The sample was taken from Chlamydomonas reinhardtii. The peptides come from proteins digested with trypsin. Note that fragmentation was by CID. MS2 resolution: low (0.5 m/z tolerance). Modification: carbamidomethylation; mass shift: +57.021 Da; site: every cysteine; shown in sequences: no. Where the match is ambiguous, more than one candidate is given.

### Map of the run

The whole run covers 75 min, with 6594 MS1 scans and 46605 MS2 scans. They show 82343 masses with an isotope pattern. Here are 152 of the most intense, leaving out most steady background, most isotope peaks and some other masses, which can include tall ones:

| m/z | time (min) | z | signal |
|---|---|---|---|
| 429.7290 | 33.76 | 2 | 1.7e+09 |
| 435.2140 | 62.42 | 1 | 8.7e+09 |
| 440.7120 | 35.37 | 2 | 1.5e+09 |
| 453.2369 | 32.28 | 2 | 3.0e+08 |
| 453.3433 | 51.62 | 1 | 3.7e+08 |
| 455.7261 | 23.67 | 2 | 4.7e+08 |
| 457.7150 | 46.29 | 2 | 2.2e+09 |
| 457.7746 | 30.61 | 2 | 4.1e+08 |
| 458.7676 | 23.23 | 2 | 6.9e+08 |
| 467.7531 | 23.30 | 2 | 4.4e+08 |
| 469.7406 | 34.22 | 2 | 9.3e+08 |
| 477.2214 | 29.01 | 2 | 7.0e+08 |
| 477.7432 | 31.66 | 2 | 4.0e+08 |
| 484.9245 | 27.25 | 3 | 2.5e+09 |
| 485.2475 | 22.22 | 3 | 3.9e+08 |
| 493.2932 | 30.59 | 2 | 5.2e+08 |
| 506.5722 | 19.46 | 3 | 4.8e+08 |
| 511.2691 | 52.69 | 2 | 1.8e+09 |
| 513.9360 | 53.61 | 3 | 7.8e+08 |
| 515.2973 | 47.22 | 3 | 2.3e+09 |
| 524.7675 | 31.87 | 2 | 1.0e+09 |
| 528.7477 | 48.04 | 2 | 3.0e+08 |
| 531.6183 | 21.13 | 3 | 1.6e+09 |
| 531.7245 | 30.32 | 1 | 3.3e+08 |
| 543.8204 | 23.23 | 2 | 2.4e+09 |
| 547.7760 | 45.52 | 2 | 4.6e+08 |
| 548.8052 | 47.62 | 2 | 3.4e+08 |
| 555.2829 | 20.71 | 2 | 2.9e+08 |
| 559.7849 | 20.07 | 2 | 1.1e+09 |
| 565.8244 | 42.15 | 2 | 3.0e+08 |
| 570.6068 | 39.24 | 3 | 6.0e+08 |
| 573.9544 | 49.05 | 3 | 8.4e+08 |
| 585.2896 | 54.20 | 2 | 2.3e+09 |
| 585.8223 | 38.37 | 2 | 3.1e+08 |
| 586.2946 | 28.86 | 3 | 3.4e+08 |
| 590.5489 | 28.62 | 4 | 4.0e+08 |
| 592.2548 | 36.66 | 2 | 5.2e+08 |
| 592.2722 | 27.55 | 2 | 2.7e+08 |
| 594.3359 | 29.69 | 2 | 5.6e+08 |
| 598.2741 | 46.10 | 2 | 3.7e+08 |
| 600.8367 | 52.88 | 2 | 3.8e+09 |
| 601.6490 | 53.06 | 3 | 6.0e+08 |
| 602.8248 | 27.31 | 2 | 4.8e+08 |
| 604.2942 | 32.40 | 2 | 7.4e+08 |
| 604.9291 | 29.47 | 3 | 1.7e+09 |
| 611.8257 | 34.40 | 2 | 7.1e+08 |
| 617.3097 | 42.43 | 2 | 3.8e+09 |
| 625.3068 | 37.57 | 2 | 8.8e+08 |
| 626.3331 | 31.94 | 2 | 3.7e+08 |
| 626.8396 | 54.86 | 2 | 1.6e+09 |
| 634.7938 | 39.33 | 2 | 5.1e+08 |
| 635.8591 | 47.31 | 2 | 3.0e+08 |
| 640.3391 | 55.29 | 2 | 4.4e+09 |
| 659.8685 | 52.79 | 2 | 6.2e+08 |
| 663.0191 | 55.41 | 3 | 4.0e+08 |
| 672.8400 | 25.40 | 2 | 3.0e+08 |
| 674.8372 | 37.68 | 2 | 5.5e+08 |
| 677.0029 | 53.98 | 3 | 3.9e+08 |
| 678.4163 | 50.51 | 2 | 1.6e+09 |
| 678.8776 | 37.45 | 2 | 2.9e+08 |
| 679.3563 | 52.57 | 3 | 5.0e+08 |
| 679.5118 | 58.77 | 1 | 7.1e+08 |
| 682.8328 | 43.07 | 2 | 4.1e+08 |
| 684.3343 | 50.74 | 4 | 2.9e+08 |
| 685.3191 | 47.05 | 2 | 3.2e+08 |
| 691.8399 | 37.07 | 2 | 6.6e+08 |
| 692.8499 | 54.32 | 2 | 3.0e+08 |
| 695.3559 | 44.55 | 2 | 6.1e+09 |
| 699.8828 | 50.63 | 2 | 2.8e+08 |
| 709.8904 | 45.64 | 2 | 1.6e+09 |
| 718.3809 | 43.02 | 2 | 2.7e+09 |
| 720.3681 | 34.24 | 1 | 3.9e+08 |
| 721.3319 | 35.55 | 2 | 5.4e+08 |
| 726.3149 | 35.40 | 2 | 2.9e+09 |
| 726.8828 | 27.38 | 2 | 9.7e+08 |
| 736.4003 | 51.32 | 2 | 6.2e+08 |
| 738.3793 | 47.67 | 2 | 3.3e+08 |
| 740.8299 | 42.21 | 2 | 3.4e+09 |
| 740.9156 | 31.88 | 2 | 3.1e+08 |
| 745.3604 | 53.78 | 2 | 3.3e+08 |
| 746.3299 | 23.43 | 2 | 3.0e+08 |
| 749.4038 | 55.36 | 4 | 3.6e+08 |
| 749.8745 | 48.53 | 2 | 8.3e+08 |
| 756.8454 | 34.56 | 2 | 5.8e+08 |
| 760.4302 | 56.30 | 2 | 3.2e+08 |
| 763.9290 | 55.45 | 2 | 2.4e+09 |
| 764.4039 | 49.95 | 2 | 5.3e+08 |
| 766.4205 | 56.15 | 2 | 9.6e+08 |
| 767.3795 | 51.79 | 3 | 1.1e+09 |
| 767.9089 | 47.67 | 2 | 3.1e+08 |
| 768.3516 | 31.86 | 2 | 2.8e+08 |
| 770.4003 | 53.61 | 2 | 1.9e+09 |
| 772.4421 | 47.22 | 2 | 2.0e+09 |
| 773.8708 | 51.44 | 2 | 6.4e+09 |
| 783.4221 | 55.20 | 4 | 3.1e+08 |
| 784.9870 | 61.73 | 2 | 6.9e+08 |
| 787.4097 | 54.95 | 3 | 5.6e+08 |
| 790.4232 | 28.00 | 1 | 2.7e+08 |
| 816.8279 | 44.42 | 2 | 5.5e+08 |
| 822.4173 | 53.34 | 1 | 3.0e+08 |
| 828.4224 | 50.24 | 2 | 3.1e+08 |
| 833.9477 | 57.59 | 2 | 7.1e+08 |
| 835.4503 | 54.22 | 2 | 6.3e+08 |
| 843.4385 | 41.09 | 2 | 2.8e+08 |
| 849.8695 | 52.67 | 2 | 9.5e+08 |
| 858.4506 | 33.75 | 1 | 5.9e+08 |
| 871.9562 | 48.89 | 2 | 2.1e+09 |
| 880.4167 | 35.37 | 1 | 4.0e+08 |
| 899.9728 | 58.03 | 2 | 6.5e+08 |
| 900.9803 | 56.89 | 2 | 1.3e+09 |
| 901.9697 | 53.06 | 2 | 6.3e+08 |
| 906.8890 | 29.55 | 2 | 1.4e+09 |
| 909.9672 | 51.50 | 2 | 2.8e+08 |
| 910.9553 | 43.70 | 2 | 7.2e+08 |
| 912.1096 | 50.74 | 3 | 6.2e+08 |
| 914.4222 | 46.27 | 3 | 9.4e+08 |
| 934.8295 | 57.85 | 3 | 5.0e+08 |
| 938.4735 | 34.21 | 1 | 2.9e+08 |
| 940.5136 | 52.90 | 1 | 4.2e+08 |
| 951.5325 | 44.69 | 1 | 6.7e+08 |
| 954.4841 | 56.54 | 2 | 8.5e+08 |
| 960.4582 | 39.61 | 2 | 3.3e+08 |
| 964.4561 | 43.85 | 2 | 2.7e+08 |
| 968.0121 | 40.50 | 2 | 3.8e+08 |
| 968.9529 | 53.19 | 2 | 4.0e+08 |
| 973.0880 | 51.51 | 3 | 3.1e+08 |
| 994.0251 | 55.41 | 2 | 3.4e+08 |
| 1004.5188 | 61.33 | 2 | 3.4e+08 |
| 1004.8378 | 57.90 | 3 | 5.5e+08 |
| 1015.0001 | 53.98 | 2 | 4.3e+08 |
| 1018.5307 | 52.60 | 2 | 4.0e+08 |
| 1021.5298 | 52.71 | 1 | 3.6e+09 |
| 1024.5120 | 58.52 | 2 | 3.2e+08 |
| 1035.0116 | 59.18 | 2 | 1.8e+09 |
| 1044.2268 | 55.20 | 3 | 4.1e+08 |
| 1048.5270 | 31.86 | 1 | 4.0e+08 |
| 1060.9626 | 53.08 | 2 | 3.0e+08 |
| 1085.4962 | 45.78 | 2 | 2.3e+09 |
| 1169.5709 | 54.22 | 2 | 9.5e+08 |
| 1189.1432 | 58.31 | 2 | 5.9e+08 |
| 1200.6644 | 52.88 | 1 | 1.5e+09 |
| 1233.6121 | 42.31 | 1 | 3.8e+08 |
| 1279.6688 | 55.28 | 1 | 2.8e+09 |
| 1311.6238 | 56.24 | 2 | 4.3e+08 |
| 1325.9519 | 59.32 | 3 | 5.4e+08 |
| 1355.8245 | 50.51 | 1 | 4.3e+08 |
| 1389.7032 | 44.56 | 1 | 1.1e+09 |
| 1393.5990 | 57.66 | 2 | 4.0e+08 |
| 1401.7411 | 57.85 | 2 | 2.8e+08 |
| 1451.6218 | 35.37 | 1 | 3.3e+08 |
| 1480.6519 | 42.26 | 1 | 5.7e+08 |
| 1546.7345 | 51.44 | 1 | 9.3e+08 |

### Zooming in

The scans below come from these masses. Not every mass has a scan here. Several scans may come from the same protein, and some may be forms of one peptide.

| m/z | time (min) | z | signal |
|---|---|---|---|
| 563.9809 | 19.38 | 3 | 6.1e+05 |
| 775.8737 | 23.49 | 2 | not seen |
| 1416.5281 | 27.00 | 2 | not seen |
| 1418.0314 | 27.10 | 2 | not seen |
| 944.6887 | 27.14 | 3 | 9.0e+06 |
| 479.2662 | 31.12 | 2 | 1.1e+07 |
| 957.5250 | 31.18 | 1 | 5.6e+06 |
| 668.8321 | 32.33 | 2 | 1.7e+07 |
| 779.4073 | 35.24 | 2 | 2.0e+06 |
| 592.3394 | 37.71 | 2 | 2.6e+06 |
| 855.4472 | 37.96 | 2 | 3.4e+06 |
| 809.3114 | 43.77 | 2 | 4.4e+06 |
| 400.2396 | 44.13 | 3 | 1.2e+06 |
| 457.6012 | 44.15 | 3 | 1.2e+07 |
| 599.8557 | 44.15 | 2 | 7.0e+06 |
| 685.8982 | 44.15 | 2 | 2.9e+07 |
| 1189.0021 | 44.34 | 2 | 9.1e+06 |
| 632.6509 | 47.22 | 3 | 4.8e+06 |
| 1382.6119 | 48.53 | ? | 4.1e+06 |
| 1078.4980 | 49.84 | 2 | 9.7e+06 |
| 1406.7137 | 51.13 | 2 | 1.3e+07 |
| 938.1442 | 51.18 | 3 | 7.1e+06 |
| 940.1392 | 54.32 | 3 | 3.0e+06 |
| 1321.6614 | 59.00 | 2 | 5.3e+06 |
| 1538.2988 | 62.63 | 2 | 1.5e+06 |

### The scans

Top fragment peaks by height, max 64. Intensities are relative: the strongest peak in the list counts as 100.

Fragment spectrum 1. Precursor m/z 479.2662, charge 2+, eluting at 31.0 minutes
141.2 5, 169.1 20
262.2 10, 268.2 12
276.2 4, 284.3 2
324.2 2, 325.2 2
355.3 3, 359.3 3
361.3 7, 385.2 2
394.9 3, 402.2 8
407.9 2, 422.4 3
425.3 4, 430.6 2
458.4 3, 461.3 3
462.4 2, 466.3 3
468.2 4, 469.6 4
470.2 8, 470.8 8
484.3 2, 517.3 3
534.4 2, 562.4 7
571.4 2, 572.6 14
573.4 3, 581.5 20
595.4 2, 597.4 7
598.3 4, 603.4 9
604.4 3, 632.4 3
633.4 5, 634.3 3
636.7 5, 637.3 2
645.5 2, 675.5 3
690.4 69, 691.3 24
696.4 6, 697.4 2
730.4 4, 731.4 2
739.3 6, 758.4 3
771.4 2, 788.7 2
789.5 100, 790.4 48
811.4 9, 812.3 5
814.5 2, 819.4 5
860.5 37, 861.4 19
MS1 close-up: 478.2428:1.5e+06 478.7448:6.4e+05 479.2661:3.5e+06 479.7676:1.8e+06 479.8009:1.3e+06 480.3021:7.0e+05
ID: PAVSEIVDK
ID confidence: near certain
Protein: Uncharacterized protein (CHLRE_13g581650v5, A0A2K3D0E8)
Annotation: 262.2 y(2), 361.3 y(3), 603.4 y(5), 690.4 y(6), 789.5 y(7), 860.5 y(8), 169.1 b(2), 268.2 b(3), 355.3 b(4), 484.3 b(5), 597.4 b(6), 696.4 b(7), 811.4 b(8), 771.4 y(7)-H2O, 466.3 b(5)-H2O, 141.2 a(2), 470.2 p-H2O^2, 598.3 b(6) M+1, 604.4 y(5) M+1, 691.3 y(6) M+1, 697.4 b(7) M+1, 790.4 y(7) M+1, 812.3 b(8) M+1, 861.4 y(8) M+1

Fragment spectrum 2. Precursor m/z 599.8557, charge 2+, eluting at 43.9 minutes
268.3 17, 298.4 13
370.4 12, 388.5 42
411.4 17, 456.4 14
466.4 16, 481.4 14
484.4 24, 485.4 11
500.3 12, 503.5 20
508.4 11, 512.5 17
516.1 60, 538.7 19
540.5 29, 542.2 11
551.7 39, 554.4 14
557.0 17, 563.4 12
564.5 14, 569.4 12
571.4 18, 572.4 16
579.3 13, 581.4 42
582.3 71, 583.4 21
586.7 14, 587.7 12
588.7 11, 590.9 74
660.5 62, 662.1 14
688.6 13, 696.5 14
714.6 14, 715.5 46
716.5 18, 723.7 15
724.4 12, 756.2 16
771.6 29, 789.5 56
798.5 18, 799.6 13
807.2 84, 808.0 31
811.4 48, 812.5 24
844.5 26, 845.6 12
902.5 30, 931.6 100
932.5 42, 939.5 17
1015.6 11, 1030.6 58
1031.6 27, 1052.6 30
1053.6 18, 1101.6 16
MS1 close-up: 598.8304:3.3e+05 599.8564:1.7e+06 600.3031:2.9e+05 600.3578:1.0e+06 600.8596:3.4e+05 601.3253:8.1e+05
Against scan 1, this peptide measures about 241.18 Da heavier. Recurring here: scan 1's b(3), b(7) and b(8). Shifted by that mass: scan 1's y(5) to 844.5 (y(7) here), y(6) to 931.6 (y(8) here), y(7) to 1030.6 (y(9) here), y(8) to 1101.6 (y(10) here).
ID: PAVSEIVDKLK
ID confidence: near certain
Protein: Uncharacterized protein (CHLRE_13g581650v5, A0A2K3D0E8)
Annotation: 388.5 y(3), 715.5 y(6), 844.5 y(7), 931.6 y(8), 1030.6 y(9), 516.1 y(9)^2, 1101.6 y(10), 551.7 y(10)^2, 268.3 b(3), 696.5 b(7), 811.4 b(8), 939.5 b(9), 1052.6 b(10), 579.3 b(6)-H2O, 466.4 y(8)^2 or b(5)-H2O, 590.9 p-H2O^2, 716.5 y(6) M+1, 812.5 b(8) M+1, 845.6 y(7) M+1, 932.5 y(8) M+1, 1031.6 y(9) M+1, 1053.6 b(10) M+1

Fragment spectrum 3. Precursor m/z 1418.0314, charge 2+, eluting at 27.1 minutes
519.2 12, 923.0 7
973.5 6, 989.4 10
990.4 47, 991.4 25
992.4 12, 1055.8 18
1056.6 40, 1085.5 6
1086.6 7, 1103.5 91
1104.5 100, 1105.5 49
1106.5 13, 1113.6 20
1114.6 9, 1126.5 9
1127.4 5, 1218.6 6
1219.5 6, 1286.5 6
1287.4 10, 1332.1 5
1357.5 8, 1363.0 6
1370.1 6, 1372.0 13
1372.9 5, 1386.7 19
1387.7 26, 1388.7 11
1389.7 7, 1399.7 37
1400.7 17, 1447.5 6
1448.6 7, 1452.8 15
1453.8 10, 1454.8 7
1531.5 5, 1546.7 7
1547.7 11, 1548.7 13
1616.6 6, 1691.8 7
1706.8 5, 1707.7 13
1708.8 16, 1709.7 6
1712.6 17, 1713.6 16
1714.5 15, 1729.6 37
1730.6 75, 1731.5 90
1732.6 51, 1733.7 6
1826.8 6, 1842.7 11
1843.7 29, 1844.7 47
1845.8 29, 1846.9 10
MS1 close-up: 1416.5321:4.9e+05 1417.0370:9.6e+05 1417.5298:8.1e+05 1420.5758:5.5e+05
ID: ATCCDDHEHCCPADLPVCDTDAGR selected as M+3
ID confidence: very likely
Protein: Uncharacterized protein (CHLRE_09g407700v5, A0A2K3DFE4)
Annotation: 519.2 y(5), 990.4 y(9), 1103.5 y(10), 1218.6 y(11), 1386.7 y(13), 1546.7 y(14), 1706.8 y(15), 1843.7 y(16), 1055.8 y(18)^2, 989.4 b(8), 1126.5 b(9), 1286.5 b(10), 1729.6 b(14), 1842.7 b(15), 973.5 y(9)-NH3, 1085.5 y(10)-H2O, 1086.6 y(10)-NH3, 1826.8 y(16)-NH3, 1372.0 y(23)-H2O^2, 991.4 y(9) M+1, 1127.4 b(9) M+1, 1219.5 y(11) M+1

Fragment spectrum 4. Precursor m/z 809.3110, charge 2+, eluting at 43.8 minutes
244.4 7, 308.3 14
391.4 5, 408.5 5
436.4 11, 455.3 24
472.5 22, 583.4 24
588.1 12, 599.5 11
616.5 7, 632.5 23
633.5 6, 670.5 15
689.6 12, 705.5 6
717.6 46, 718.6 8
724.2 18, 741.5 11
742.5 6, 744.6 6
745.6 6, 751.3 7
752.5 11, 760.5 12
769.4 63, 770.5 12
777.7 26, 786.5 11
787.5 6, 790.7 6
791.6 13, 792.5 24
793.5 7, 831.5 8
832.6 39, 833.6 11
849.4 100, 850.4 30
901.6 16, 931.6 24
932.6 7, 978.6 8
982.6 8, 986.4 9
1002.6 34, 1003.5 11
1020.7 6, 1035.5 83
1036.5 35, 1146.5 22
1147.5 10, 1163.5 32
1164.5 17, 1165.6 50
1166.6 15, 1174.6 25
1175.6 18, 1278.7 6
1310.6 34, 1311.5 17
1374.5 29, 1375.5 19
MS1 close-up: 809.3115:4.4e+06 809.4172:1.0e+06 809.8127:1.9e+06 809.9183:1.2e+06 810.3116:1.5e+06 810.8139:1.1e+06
ID: M[+15.9949]CFQWGCCPMPK
ID confidence: near certain
Protein: Uncharacterized protein (CHLRE_09g407700v5, A0A2K3DFE4)
Annotation: 244.4 y(2), 472.5 y(4), 632.5 y(5), 792.5 y(6), 849.4 y(7), 1035.5 y(8), 1163.5 y(9), 1310.6 y(10), 308.3 b(2), 455.3 b(3), 583.4 b(4), 769.4 b(5), 986.4 b(7), 1146.5 b(8), 1374.5 b(10), 831.5 y(7)-H2O, 751.3 b(5)-H2O, 752.5 b(5)-NH3, 741.5 a(5), 633.5 y(5) M+1, 770.5 b(5) M+1, 793.5 y(6) M+1, 850.4 y(7) M+1, 1036.5 y(8) M+1, 1147.5 b(8) M+1, 1164.5 y(9) M+1, 1311.5 y(10) M+1, 1375.5 b(10) M+1

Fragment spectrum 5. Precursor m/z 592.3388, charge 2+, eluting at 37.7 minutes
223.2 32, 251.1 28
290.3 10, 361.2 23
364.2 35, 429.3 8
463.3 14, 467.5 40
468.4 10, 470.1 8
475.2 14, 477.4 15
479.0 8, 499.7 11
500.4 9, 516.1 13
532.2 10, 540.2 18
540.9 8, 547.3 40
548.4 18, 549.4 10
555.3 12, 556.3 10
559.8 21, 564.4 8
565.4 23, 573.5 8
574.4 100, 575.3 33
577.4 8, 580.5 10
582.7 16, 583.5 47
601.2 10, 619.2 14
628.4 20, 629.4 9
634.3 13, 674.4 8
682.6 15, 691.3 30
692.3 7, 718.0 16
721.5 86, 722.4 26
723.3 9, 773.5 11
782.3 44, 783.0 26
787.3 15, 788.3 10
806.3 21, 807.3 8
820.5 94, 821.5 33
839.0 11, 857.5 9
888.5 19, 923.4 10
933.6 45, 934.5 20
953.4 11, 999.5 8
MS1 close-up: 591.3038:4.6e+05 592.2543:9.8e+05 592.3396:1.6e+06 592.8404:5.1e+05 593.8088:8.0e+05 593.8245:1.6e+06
ID: SYIVFGELKK
ID confidence: near certain
Protein: Fatty acid photodecarboxylase, chloroplastic (FAP, A8JHB7)
Annotation: 574.4 y(5), 721.5 y(6), 361.2 y(6)^2, 820.5 y(7), 933.6 y(8), 467.5 y(8)^2, 251.1 b(2), 364.2 b(3), 463.3 b(4), 223.2 a(2), 583.5 p-H2O^2, 575.3 y(5) M+1, 722.4 y(6) M+1, 821.5 y(7) M+1, 934.5 y(8) M+1

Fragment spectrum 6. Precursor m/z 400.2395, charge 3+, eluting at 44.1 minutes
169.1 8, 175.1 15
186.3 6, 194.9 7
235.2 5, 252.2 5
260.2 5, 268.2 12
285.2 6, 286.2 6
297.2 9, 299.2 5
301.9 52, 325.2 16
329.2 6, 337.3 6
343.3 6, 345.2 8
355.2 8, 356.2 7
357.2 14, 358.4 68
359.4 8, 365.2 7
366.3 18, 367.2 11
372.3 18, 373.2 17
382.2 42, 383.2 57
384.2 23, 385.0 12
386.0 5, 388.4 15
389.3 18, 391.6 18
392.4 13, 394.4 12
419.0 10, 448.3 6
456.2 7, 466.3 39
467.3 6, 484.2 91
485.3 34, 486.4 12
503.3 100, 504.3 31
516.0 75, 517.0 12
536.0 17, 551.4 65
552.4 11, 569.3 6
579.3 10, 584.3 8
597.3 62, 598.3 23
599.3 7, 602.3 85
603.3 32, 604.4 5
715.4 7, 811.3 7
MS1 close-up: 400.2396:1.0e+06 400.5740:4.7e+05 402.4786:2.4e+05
The same neutral mass as scan 2, in a different charge state and at about the same time. Recurring here: that scan's b(3), b(8), y(3), y(6), y(9)^2 and y(10)^2.
ID: PAVSEIVDKLK
ID confidence: near certain
Protein: Uncharacterized protein (CHLRE_13g581650v5, A0A2K3D0E8)
Annotation: 260.2 y(2), 388.4 y(3), 503.3 y(4), 252.2 y(4)^2, 602.3 y(5), 301.9 y(5)^2, 715.4 y(6), 358.4 y(6)^2, 466.3 y(8)^2, 516.0 y(9)^2, 551.4 y(10)^2, 169.1 b(2), 268.2 b(3), 355.2 b(4), 484.2 b(5), 597.3 b(6), 299.2 b(6)^2, 811.3 b(8), 337.3 b(4)-H2O, 579.3 b(6)-H2O, 394.4 p-H2O^3, 485.3 b(5) M+1, 504.3 y(4) M+1, 598.3 b(6) M+1, 603.3 y(5) M+1

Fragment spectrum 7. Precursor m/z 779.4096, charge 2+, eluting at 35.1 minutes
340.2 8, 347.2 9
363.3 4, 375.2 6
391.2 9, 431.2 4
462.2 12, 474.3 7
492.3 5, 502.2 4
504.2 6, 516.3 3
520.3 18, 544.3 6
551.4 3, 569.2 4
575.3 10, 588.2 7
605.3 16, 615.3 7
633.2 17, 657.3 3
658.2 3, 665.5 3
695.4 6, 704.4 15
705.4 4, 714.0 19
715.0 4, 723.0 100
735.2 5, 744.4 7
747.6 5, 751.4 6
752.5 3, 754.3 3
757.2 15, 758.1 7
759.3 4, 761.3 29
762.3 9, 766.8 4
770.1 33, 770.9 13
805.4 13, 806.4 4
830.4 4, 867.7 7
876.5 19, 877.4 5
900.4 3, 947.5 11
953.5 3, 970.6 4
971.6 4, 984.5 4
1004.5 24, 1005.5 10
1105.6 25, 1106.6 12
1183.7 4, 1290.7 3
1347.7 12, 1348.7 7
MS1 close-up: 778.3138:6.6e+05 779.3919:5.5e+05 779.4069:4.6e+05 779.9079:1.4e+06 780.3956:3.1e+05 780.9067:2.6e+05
ID: IPGGQTGAATVMVAER
ID confidence: near certain
Protein: Fatty acid photodecarboxylase, chloroplastic (FAP, A8JHB7)
Annotation: 375.2 y(3), 474.3 y(4), 605.3 y(5), 704.4 y(6), 805.4 y(7), 876.5 y(8), 947.5 y(9), 1004.5 y(10), 1105.6 y(11), 1290.7 y(13), 1347.7 y(14), 723.0 y(15)^2, 953.5 b(11), 1183.7 b(13), 588.2 y(5)-NH3, 714.0 y(15)-H2O^2, 770.1 p-H2O^2, 705.4 y(6) M+1, 806.4 y(7) M+1, 877.4 y(8) M+1, 1005.5 y(10) M+1, 1106.6 y(11) M+1, 1348.7 y(14) M+1

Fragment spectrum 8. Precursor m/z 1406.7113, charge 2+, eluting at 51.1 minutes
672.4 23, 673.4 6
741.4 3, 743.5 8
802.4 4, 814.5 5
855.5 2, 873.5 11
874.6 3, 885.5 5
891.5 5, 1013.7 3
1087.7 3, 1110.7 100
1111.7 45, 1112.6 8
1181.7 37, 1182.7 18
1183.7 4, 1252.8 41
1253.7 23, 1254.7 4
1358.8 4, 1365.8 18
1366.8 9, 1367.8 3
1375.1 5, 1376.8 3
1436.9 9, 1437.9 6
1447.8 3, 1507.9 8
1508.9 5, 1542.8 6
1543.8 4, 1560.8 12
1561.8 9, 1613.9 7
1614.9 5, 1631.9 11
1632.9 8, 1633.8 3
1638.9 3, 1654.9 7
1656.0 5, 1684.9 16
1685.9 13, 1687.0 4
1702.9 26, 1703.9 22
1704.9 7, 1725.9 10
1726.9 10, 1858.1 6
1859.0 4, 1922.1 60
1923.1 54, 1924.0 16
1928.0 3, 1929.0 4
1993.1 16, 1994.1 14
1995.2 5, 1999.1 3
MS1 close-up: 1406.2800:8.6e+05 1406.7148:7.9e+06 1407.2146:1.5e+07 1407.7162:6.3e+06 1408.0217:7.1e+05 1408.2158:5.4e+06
ID: TFGVDASAAAPVAM[+15.9949]AAIAAPGAAAAPAVEEK
ID confidence: near certain
Protein: Uncharacterized protein (CHLRE_13g581650v5, A0A2K3D0E8)
Annotation: 672.4 y(6), 743.5 y(7), 814.5 y(8), 885.5 y(9), 1013.7 y(11), 1110.7 y(12), 1181.7 y(13), 1252.8 y(14), 1365.8 y(15), 1436.9 y(16), 1507.9 y(17), 1654.9 y(18), 1725.9 y(19), 1922.1 y(21), 1993.1 y(22), 891.5 b(10), 1087.7 b(12), 1376.8 b(15), 1447.8 b(16), 1560.8 b(17), 1631.9 b(18), 1702.9 b(19), 1928.0 b(22), 1999.1 b(23), 802.4 b(9)-H2O, 873.5 b(10)-H2O, 1358.8 b(15)-H2O, 1542.8 b(17)-H2O, 1613.9 b(18)-H2O, 1684.9 b(19)-H2O, 673.4 y(6) M+1, 874.6 b(10)-H2O M+1, 1111.7 y(12) M+1, 1182.7 y(13) M+1, 1253.7 y(14) M+1, 1366.8 y(15) M+1, 1437.9 y(16) M+1, 1508.9 y(17) M+1, 1543.8 b(17)-H2O M+1, 1561.8 b(17) M+1, 1632.9 b(18) M+1, 1656.0 y(18) M+1, 1685.9 b(19)-H2O M+1, 1703.9 b(19) M+1, 1726.9 y(19) M+1, 1923.1 y(21) M+1, 1929.0 b(22) M+1, 1994.1 y(22) M+1

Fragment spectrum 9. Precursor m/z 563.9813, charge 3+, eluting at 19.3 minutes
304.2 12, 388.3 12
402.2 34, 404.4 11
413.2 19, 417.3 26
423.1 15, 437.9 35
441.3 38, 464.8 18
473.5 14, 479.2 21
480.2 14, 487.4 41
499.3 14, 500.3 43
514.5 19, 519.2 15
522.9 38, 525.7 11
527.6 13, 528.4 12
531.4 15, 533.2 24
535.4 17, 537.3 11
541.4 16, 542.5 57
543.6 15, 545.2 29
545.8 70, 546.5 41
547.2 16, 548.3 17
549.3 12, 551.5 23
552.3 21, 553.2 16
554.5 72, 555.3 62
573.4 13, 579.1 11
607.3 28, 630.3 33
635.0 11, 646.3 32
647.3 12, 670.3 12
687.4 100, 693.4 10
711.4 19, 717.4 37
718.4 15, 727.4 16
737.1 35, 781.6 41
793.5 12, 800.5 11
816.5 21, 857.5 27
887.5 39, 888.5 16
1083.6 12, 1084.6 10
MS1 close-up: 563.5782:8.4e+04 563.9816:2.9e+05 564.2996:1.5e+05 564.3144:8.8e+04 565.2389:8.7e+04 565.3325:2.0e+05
ID: KAAAHQPVAVAIEADAK
ID confidence: near certain
Protein: Uncharacterized protein (CHLRE_09g407700v5, A0A2K3DFE4)
Annotation: 533.2 y(5), 646.3 y(6), 717.4 y(7), 816.5 y(8), 887.5 y(9), 1083.6 y(11), 542.5 y(11)^2, 781.6 y(16)^2, 479.2 b(5), 607.3 b(6), 304.2 b(6)^2, 402.2 b(8)^2, 437.9 b(9)^2, 487.4 b(10)^2, 522.9 b(11)^2, 737.1 b(15)^2, 687.4 b(7)-NH3, 635.0 b(13)-H2O^2, 670.3 b(14)-H2O^2, 647.3 y(6) M+1, 718.4 y(7) M+1, 888.5 y(9) M+1, 1084.6 y(11) M+1

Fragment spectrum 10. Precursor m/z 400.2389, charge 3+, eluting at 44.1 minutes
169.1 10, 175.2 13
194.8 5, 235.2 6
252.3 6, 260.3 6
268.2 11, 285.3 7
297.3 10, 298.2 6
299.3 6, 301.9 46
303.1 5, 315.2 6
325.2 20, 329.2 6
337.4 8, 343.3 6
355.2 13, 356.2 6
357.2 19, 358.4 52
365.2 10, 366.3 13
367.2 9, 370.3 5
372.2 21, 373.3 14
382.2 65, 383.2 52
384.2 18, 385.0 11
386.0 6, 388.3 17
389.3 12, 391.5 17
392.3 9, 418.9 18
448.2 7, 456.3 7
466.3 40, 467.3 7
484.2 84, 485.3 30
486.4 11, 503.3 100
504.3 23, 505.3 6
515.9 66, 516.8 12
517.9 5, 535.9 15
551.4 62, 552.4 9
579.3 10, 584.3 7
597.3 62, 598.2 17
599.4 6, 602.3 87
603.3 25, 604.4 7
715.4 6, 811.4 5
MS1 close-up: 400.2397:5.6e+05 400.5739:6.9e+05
Same precursor as scan 6 and at about the same time. Shared peaks include that scan's y(4)^2, y(5), y(5)^2, y(6), y(6)^2, y(8)^2, y(9)^2 and y(10)^2.
ID: PAVSEIVDKLK
ID confidence: near certain
Protein: Uncharacterized protein (CHLRE_13g581650v5, A0A2K3D0E8)
Annotation: 260.3 y(2), 388.3 y(3), 503.3 y(4), 252.3 y(4)^2, 602.3 y(5), 301.9 y(5)^2, 715.4 y(6), 358.4 y(6)^2, 466.3 y(8)^2, 515.9 y(9)^2, 551.4 y(10)^2, 169.1 b(2), 268.2 b(3), 355.2 b(4), 484.2 b(5), 597.3 b(6), 299.3 b(6)^2, 811.4 b(8), 370.3 y(3)-H2O, 579.3 b(6)-H2O, 485.3 b(5) M+1, 504.3 y(4) M+1, 598.2 b(6) M+1, 603.3 y(5) M+1

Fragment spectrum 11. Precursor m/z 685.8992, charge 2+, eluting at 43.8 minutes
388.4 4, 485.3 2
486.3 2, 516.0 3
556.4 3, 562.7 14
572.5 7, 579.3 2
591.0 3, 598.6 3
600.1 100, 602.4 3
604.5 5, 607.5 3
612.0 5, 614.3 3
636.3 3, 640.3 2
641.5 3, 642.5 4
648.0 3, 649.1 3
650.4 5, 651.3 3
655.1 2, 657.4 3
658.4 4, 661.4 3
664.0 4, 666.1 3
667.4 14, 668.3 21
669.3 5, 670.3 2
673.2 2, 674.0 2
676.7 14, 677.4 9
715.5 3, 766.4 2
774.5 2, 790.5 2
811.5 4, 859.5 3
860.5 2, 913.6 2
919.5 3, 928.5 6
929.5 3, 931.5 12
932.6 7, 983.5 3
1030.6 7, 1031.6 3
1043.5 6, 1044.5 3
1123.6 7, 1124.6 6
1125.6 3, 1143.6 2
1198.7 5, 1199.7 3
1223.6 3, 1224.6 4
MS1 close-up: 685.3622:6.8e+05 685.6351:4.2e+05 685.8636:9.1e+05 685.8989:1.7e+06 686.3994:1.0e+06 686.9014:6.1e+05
Relative to scan 2, this peptide measures about 172.09 Da heavier. The two peak together, so the shorter may have broken off the longer in the ion source. Recurring here: scan 2's y(3), y(6), y(8) and y(9). Moved by the same mass: that scan's b(8) to 983.5 (b(10) here), b(10) to 1224.6 (b(12) here).
ID: ATPAVSEIVDKLK
ID confidence: near certain
Protein: Uncharacterized protein (CHLRE_13g581650v5, A0A2K3D0E8)
Annotation: 388.4 y(3), 602.4 y(5), 715.5 y(6), 931.5 y(8), 1030.6 y(9), 1198.7 y(11), 600.1 y(11)^2, 983.5 b(10), 1224.6 b(12), 485.3 y(4)-H2O, 486.3 y(4)-NH3, 913.6 y(8)-H2O, 676.7 p-H2O^2, 932.6 y(8) M+1, 1031.6 y(9) M+1, 1199.7 y(11) M+1

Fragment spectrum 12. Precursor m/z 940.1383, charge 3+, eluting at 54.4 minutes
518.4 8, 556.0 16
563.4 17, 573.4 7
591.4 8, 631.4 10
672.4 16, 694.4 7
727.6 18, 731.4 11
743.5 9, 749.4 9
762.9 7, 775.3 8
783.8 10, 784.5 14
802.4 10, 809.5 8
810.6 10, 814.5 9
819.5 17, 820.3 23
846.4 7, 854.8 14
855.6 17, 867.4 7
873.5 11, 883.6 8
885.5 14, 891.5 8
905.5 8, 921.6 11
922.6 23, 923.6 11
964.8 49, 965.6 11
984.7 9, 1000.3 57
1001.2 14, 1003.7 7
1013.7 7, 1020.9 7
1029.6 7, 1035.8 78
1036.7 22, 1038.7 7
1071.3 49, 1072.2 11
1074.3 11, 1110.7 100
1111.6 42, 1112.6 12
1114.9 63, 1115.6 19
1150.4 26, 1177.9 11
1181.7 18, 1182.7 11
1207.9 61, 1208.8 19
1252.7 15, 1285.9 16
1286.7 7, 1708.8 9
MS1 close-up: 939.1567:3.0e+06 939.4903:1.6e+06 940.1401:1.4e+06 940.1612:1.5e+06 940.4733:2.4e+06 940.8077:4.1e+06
ID: no peptide assigned

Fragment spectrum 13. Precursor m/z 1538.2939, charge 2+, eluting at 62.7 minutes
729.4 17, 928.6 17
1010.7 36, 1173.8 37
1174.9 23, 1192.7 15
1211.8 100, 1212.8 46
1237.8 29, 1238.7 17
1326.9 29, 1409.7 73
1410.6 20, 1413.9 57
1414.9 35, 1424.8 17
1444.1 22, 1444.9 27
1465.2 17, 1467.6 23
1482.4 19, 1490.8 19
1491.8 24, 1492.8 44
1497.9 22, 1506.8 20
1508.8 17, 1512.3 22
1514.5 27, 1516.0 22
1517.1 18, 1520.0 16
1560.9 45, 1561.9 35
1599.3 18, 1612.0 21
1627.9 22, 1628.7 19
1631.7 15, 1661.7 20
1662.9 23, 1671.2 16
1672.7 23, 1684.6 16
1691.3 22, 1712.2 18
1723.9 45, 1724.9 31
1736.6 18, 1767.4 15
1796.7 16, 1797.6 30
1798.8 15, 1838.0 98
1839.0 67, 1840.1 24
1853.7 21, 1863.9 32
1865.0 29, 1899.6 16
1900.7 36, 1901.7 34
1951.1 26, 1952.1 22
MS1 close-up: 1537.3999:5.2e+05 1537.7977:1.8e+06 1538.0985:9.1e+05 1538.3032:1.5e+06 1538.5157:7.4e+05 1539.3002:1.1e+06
ID: AADPFINPAININYFSDPADLATLVNAVK selected as M+1
ID confidence: toss-up
Next best: AADPFINPAININ[+0.9840]YFSDPADLATLVNAVK [long shot]; AADPFINPAIN[+0.9840]INYFSDPADLATLVNAVK [long shot]
The 1 Da shift has two readings: isotope or deamidation.
Protein: Fatty acid photodecarboxylase, chloroplastic (FAP, A8JHB7)
Annotation for the leading candidate: 928.6 y(9), 1211.8 y(12), 1326.9 y(13), 1413.9 y(14), 1560.9 y(15), 1723.9 y(16), 1838.0 y(17), 1951.1 y(18), 1173.8 y(22)^2, 1409.7 y(26)^2, 729.4 b(7), 1010.7 b(10), 1237.8 b(12), 1863.9 b(17), 1497.9 b(14)-NH3, 1212.8 y(12) M+1, 1238.7 b(12) M+1, 1414.9 y(14) M+1, 1561.9 y(15) M+1, 1724.9 y(16) M+1, 1839.0 y(17) M+1, 1865.0 b(17) M+1, 1952.1 y(18) M+1

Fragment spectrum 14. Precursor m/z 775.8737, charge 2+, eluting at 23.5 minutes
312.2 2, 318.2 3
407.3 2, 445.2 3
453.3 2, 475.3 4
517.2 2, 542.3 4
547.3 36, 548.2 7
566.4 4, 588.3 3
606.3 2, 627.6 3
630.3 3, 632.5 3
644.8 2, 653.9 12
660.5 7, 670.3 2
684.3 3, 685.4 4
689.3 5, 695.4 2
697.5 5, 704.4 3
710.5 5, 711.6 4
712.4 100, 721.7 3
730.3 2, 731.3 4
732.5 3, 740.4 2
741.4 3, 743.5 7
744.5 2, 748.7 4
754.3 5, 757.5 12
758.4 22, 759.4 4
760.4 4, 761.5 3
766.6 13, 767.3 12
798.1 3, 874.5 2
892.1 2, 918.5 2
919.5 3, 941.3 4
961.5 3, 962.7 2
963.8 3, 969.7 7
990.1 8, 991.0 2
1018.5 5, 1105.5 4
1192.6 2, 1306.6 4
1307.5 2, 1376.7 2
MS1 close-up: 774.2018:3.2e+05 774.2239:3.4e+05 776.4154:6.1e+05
ID: MLGGSSGSNATLYHR
ID confidence: near certain
Protein: Fatty acid photodecarboxylase, chloroplastic (FAP, A8JHB7)
Annotation: 312.2 y(2), 475.3 y(3), 588.3 y(4), 689.3 y(5), 760.4 y(6), 961.5 y(8), 1018.5 y(9), 1105.5 y(10), 1306.6 y(13), 653.9 y(13)^2, 710.5 y(14)^2, 1376.7 b(14), 743.5 y(6)-NH3, 766.6 p-H2O^2, 744.5 y(6)-NH3 M+1, 1307.5 y(13) M+1

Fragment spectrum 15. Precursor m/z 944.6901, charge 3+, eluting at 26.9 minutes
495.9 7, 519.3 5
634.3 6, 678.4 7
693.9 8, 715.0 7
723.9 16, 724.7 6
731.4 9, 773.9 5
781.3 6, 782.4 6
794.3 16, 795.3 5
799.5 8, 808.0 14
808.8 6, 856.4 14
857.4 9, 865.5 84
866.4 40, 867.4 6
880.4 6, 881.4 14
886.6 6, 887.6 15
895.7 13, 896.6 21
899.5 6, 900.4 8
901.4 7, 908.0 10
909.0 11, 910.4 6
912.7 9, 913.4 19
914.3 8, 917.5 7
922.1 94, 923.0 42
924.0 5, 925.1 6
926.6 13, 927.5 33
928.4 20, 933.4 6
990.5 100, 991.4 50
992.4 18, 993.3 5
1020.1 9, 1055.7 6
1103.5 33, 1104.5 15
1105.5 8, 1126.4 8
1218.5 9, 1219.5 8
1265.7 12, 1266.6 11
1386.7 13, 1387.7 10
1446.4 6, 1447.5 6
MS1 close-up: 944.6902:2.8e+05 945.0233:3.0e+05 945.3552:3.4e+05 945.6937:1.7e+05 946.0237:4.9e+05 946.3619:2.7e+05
ID: ATCCDDHEHCCPADLPVCDTDAGR
ID confidence: very likely
Protein: Uncharacterized protein (CHLRE_09g407700v5, A0A2K3DFE4)
Annotation: 519.3 y(5), 634.3 y(6), 794.3 y(7), 990.5 y(9), 1103.5 y(10), 1218.5 y(11), 1386.7 y(13), 693.9 y(13)^2, 773.9 y(14)^2, 1055.7 y(18)^2, 887.6 y(22)^3, 1126.4 b(9), 1446.4 b(11), 723.9 b(11)^2, 808.0 b(13)^2, 865.5 b(14)^2, 922.1 b(15)^2, 1020.1 b(17)^2, 1265.7 b(21)^2, 856.4 b(14)-H2O^2, 795.3 y(7) M+1, 991.4 y(9) M+1, 1104.5 y(10) M+1, 1219.5 y(11) M+1, 1387.7 y(13) M+1, 1447.5 b(11) M+1

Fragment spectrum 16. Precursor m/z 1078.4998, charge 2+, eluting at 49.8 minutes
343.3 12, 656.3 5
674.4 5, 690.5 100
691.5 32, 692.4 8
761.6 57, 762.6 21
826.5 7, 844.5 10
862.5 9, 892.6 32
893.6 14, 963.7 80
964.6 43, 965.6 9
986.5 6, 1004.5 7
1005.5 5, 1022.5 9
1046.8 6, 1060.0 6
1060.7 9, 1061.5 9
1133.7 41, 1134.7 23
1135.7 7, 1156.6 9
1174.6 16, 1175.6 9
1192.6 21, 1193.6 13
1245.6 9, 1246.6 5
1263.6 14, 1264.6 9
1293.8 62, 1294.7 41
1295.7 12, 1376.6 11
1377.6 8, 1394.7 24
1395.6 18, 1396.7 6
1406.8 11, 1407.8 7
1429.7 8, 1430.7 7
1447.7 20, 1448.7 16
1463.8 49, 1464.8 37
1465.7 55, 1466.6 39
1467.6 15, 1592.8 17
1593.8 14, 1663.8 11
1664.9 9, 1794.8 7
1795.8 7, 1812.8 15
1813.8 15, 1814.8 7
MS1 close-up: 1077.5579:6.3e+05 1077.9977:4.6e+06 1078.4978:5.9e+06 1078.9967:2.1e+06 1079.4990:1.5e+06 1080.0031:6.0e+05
ID: MGSTDAEGLCGIAMAPSYPVK selected as M+1
ID confidence: near certain
Protein: Uncharacterized protein (CHLRE_09g407700v5, A0A2K3DFE4)
Annotation: 343.3 y(3), 690.5 y(6), 761.6 y(7), 892.6 y(8), 963.7 y(9), 1133.7 y(11), 1293.8 y(12), 1406.8 y(13), 1463.8 y(14), 1592.8 y(15), 1663.8 y(16), 862.5 b(9), 1022.5 b(10), 1192.6 b(12), 1263.6 b(13), 1394.7 b(14), 1465.7 b(15), 1812.8 b(18), 674.4 b(7)-H2O, 844.5 b(9)-H2O, 1004.5 b(10)-H2O, 1174.6 b(12)-H2O, 1245.6 b(13)-H2O, 1376.6 b(14)-H2O, 1447.7 b(15)-H2O, 1794.8 b(18)-H2O, 691.5 y(6) M+1, 762.6 y(7) M+1, 893.6 y(8) M+1, 964.6 y(9) M+1, 1134.7 y(11) M+1, 1175.6 b(12)-H2O M+1, 1193.6 b(12) M+1, 1264.6 b(13) M+1, 1294.7 y(12) M+1, 1377.6 b(14)-H2O M+1, 1395.6 b(14) M+1, 1407.8 y(13) M+1, 1448.7 b(15)-H2O M+1, 1464.8 y(14) M+1, 1466.6 b(15) M+1, 1593.8 y(15) M+1, 1664.9 y(16) M+1, 1795.8 b(18)-H2O M+1, 1813.8 b(18) M+1

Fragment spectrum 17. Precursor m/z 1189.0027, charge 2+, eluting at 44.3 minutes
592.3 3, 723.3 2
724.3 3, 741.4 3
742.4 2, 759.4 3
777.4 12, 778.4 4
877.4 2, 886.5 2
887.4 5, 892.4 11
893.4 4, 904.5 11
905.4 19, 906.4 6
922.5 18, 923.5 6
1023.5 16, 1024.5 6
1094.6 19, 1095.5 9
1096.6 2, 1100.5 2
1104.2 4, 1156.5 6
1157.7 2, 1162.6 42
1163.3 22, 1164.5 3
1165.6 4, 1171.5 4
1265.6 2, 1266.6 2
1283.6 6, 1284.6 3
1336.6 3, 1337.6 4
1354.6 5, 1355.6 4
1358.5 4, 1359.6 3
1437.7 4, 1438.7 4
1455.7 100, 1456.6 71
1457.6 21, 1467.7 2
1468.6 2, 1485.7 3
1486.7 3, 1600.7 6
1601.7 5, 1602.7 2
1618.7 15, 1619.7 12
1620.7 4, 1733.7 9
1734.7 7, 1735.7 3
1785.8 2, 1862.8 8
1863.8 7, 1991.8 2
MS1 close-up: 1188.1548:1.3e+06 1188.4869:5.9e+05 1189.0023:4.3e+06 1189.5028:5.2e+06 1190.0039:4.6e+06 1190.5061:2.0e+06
ID: GINTEEDYPYTAMDGQCDVAK
ID confidence: near certain
Protein: Uncharacterized protein (CHLRE_09g407700v5, A0A2K3DFE4)
Annotation: 592.3 y(5), 777.4 y(7), 892.4 y(8), 1023.5 y(9), 1094.6 y(10), 1358.5 y(12), 1455.7 y(13), 1618.7 y(14), 1733.7 y(15), 1862.8 y(16), 1991.8 y(17), 1104.2 y(19)^2, 922.5 b(8), 1283.6 b(11), 1354.6 b(12), 1485.7 b(13), 1785.8 b(16), 1437.7 y(13)-H2O, 741.4 b(7)-H2O, 904.5 b(8)-H2O, 905.4 b(8)-NH3, 1165.6 b(10)-NH3, 1265.6 b(11)-H2O, 1266.6 b(11)-NH3, 1336.6 b(12)-H2O, 1337.6 b(12)-NH3, 1467.7 b(13)-H2O, 1468.6 b(13)-NH3, 778.4 y(7) M+1, 893.4 y(8) M+1, 906.4 b(8)-NH3 M+1, 923.5 b(8) M+1, 1024.5 y(9) M+1, 1095.5 y(10) M+1, 1284.6 b(11) M+1, 1355.6 b(12) M+1, 1359.6 y(12) M+1, 1456.6 y(13) M+1, 1486.7 b(13) M+1, 1619.7 y(14) M+1, 1734.7 y(15) M+1, 1863.8 y(16) M+1

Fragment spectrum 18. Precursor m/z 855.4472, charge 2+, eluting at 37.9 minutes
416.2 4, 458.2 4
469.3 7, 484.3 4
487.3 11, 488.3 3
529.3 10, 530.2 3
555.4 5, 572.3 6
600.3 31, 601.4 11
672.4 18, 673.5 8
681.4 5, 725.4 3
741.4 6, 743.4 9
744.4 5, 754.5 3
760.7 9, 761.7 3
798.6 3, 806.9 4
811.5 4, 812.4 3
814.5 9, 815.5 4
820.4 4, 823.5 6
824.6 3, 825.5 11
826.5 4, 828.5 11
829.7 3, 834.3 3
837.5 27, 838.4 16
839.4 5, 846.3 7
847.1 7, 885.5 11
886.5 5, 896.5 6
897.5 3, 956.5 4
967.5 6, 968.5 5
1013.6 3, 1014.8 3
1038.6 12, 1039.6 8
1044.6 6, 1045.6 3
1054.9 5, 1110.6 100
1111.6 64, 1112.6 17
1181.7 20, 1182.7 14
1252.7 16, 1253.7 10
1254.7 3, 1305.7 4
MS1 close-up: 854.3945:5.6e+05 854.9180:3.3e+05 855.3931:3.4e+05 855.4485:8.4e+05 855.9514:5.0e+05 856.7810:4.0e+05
Relative to scan 8, this peptide measures about 1102.53 Da lighter. Shared peaks include that scan's y(6), y(7), y(8), y(9), y(11), y(12), y(13) and y(14). Shifted by that mass: scan 8's b(17) to 458.2 (b(5) here), b(18) to 529.3 (b(6) here), b(19) to 600.3 (b(7) here), b(22) to 825.5 (b(10) here), b(23) to 896.5 (b(11) here).
ID: AMAAIAAPGAAAAPAVEEK
ID confidence: near certain
Protein: Uncharacterized protein (CHLRE_13g581650v5, A0A2K3D0E8)
Annotation: 672.4 y(6), 743.4 y(7), 814.5 y(8), 885.5 y(9), 956.5 y(10), 1013.6 y(11), 1110.6 y(12), 1181.7 y(13), 1252.7 y(14), 458.2 b(5), 529.3 b(6), 600.3 b(7), 825.5 b(10), 896.5 b(11), 967.5 b(12), 1038.6 b(13), 1305.7 b(16), 487.3 y(4)-NH3, 725.4 y(7)-H2O, 572.3 a(7), 488.3 y(4)-NH3 M+1, 530.2 b(6) M+1, 601.4 b(7) M+1, 673.5 y(6) M+1, 744.4 y(7) M+1, 815.5 y(8) M+1, 826.5 b(10) M+1, 886.5 y(9) M+1, 897.5 b(11) M+1, 1039.6 b(13) M+1, 1111.6 y(12) M+1, 1182.7 y(13) M+1, 1253.7 y(14) M+1

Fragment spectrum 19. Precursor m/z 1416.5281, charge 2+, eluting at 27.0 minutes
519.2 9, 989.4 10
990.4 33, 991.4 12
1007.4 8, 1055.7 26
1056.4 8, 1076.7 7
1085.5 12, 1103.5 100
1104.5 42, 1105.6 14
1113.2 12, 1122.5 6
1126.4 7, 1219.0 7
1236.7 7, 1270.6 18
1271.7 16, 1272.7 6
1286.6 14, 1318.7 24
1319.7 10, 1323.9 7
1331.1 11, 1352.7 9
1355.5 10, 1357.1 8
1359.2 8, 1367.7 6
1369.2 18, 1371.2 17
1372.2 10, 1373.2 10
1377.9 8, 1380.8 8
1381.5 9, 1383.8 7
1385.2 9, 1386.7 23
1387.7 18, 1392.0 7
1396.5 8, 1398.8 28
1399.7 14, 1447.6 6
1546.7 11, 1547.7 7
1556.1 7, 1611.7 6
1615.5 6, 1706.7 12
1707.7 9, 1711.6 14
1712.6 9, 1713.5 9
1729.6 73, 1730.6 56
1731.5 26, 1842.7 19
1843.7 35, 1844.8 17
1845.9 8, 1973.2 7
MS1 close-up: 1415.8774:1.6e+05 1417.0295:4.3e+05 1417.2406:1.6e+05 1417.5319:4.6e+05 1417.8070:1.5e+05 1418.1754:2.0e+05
The same neutral mass as scan 15, in a different charge state and at about the same time. The peaks in common include scan 15's b(9), y(5), y(9), y(10), y(13) and y(18)^2.
ID: ATCCDDHEHCCPADLPVCDTDAGR
ID confidence: near certain
Protein: Uncharacterized protein (CHLRE_09g407700v5, A0A2K3DFE4)
Annotation: 519.2 y(5), 990.4 y(9), 1103.5 y(10), 1386.7 y(13), 1546.7 y(14), 1706.7 y(15), 1843.7 y(16), 1055.7 y(18)^2, 1113.2 y(19)^2, 989.4 b(8), 1126.4 b(9), 1286.6 b(10), 1729.6 b(14), 1842.7 b(15), 1085.5 y(10)-H2O, 1711.6 b(14)-H2O, 991.4 y(9) M+1, 1104.5 y(10) M+1, 1387.7 y(13) M+1, 1547.7 y(14) M+1, 1707.7 y(15) M+1, 1712.6 b(14)-H2O M+1, 1730.6 b(14) M+1, 1844.8 y(16) M+1

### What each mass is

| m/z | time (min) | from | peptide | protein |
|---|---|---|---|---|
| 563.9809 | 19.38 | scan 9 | KAAAHQPVAVAIEADAK | Uncharacterized protein (A0A2K3DFE4) |
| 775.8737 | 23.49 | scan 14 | MLGGSSGSNATLYHR | FAP |
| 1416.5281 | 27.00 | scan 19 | ATCCDDHEHCCPADLPVCDTDAGR | Uncharacterized protein (A0A2K3DFE4) |
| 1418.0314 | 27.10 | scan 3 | ATCCDDHEHCCPADLPVCDTDAGR selected as M+3 | Uncharacterized protein (A0A2K3DFE4) |
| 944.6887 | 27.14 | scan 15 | ATCCDDHEHCCPADLPVCDTDAGR | Uncharacterized protein (A0A2K3DFE4) |
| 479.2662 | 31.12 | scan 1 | PAVSEIVDK | Uncharacterized protein (A0A2K3D0E8) |
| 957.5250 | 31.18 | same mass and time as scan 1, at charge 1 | PAVSEIVDK | Uncharacterized protein (A0A2K3D0E8) |
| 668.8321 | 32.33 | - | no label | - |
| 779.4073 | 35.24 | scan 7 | IPGGQTGAATVMVAER | FAP |
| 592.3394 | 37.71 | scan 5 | SYIVFGELKK | FAP |
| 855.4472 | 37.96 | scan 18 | AMAAIAAPGAAAAPAVEEK | Uncharacterized protein (A0A2K3D0E8) |
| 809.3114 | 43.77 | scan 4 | M[+15.9949]CFQWGCCPMPK | Uncharacterized protein (A0A2K3DFE4) |
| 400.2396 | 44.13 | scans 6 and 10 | PAVSEIVDKLK | Uncharacterized protein (A0A2K3D0E8) |
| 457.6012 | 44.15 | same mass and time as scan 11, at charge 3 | ATPAVSEIVDKLK | Uncharacterized protein (A0A2K3D0E8) |
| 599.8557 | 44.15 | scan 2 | PAVSEIVDKLK | Uncharacterized protein (A0A2K3D0E8) |
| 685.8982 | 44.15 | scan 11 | ATPAVSEIVDKLK | Uncharacterized protein (A0A2K3D0E8) |
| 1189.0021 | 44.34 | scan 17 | GINTEEDYPYTAMDGQCDVAK | Uncharacterized protein (A0A2K3DFE4) |
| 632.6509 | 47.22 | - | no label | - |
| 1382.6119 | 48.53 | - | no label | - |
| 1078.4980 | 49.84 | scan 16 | MGSTDAEGLCGIAMAPSYPVK selected as M+1 | Uncharacterized protein (A0A2K3DFE4) |
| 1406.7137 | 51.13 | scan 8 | TFGVDASAAAPVAM[+15.9949]AAIAAPGAAAAPAVEEK | Uncharacterized protein (A0A2K3D0E8) |
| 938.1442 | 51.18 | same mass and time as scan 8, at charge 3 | TFGVDASAAAPVAM[+15.9949]AAIAAPGAAAAPAVEEK | Uncharacterized protein (A0A2K3D0E8) |
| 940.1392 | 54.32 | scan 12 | no label | - |
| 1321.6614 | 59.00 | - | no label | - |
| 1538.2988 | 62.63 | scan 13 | AADPFINPAININYFSDPADLATLVNAVK selected as M+1 (uncertain) | FAP |

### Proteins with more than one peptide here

- Scans 1, 2, 6, 8, 10, 11 and 18: 5 peptides of Uncharacterized protein (CHLRE_13g581650v5, A0A2K3D0E8). These scans cover residues 33-45 and 62-92 of its 162 residues.
- Scans 3, 4, 9, 15, 16, 17 and 19: 5 peptides of Uncharacterized protein (CHLRE_09g407700v5, A0A2K3DFE4). These scans cover residues 214-234, 258-274, 334-354 and 411-446 of its 501 residues.
- Scans 5, 7, 13 and 14: 4 peptides of Fatty acid photodecarboxylase, chloroplastic (FAP, A8JHB7). These scans cover residues 125-139, 426-435, 463-491 and 576-591 of its 611 residues.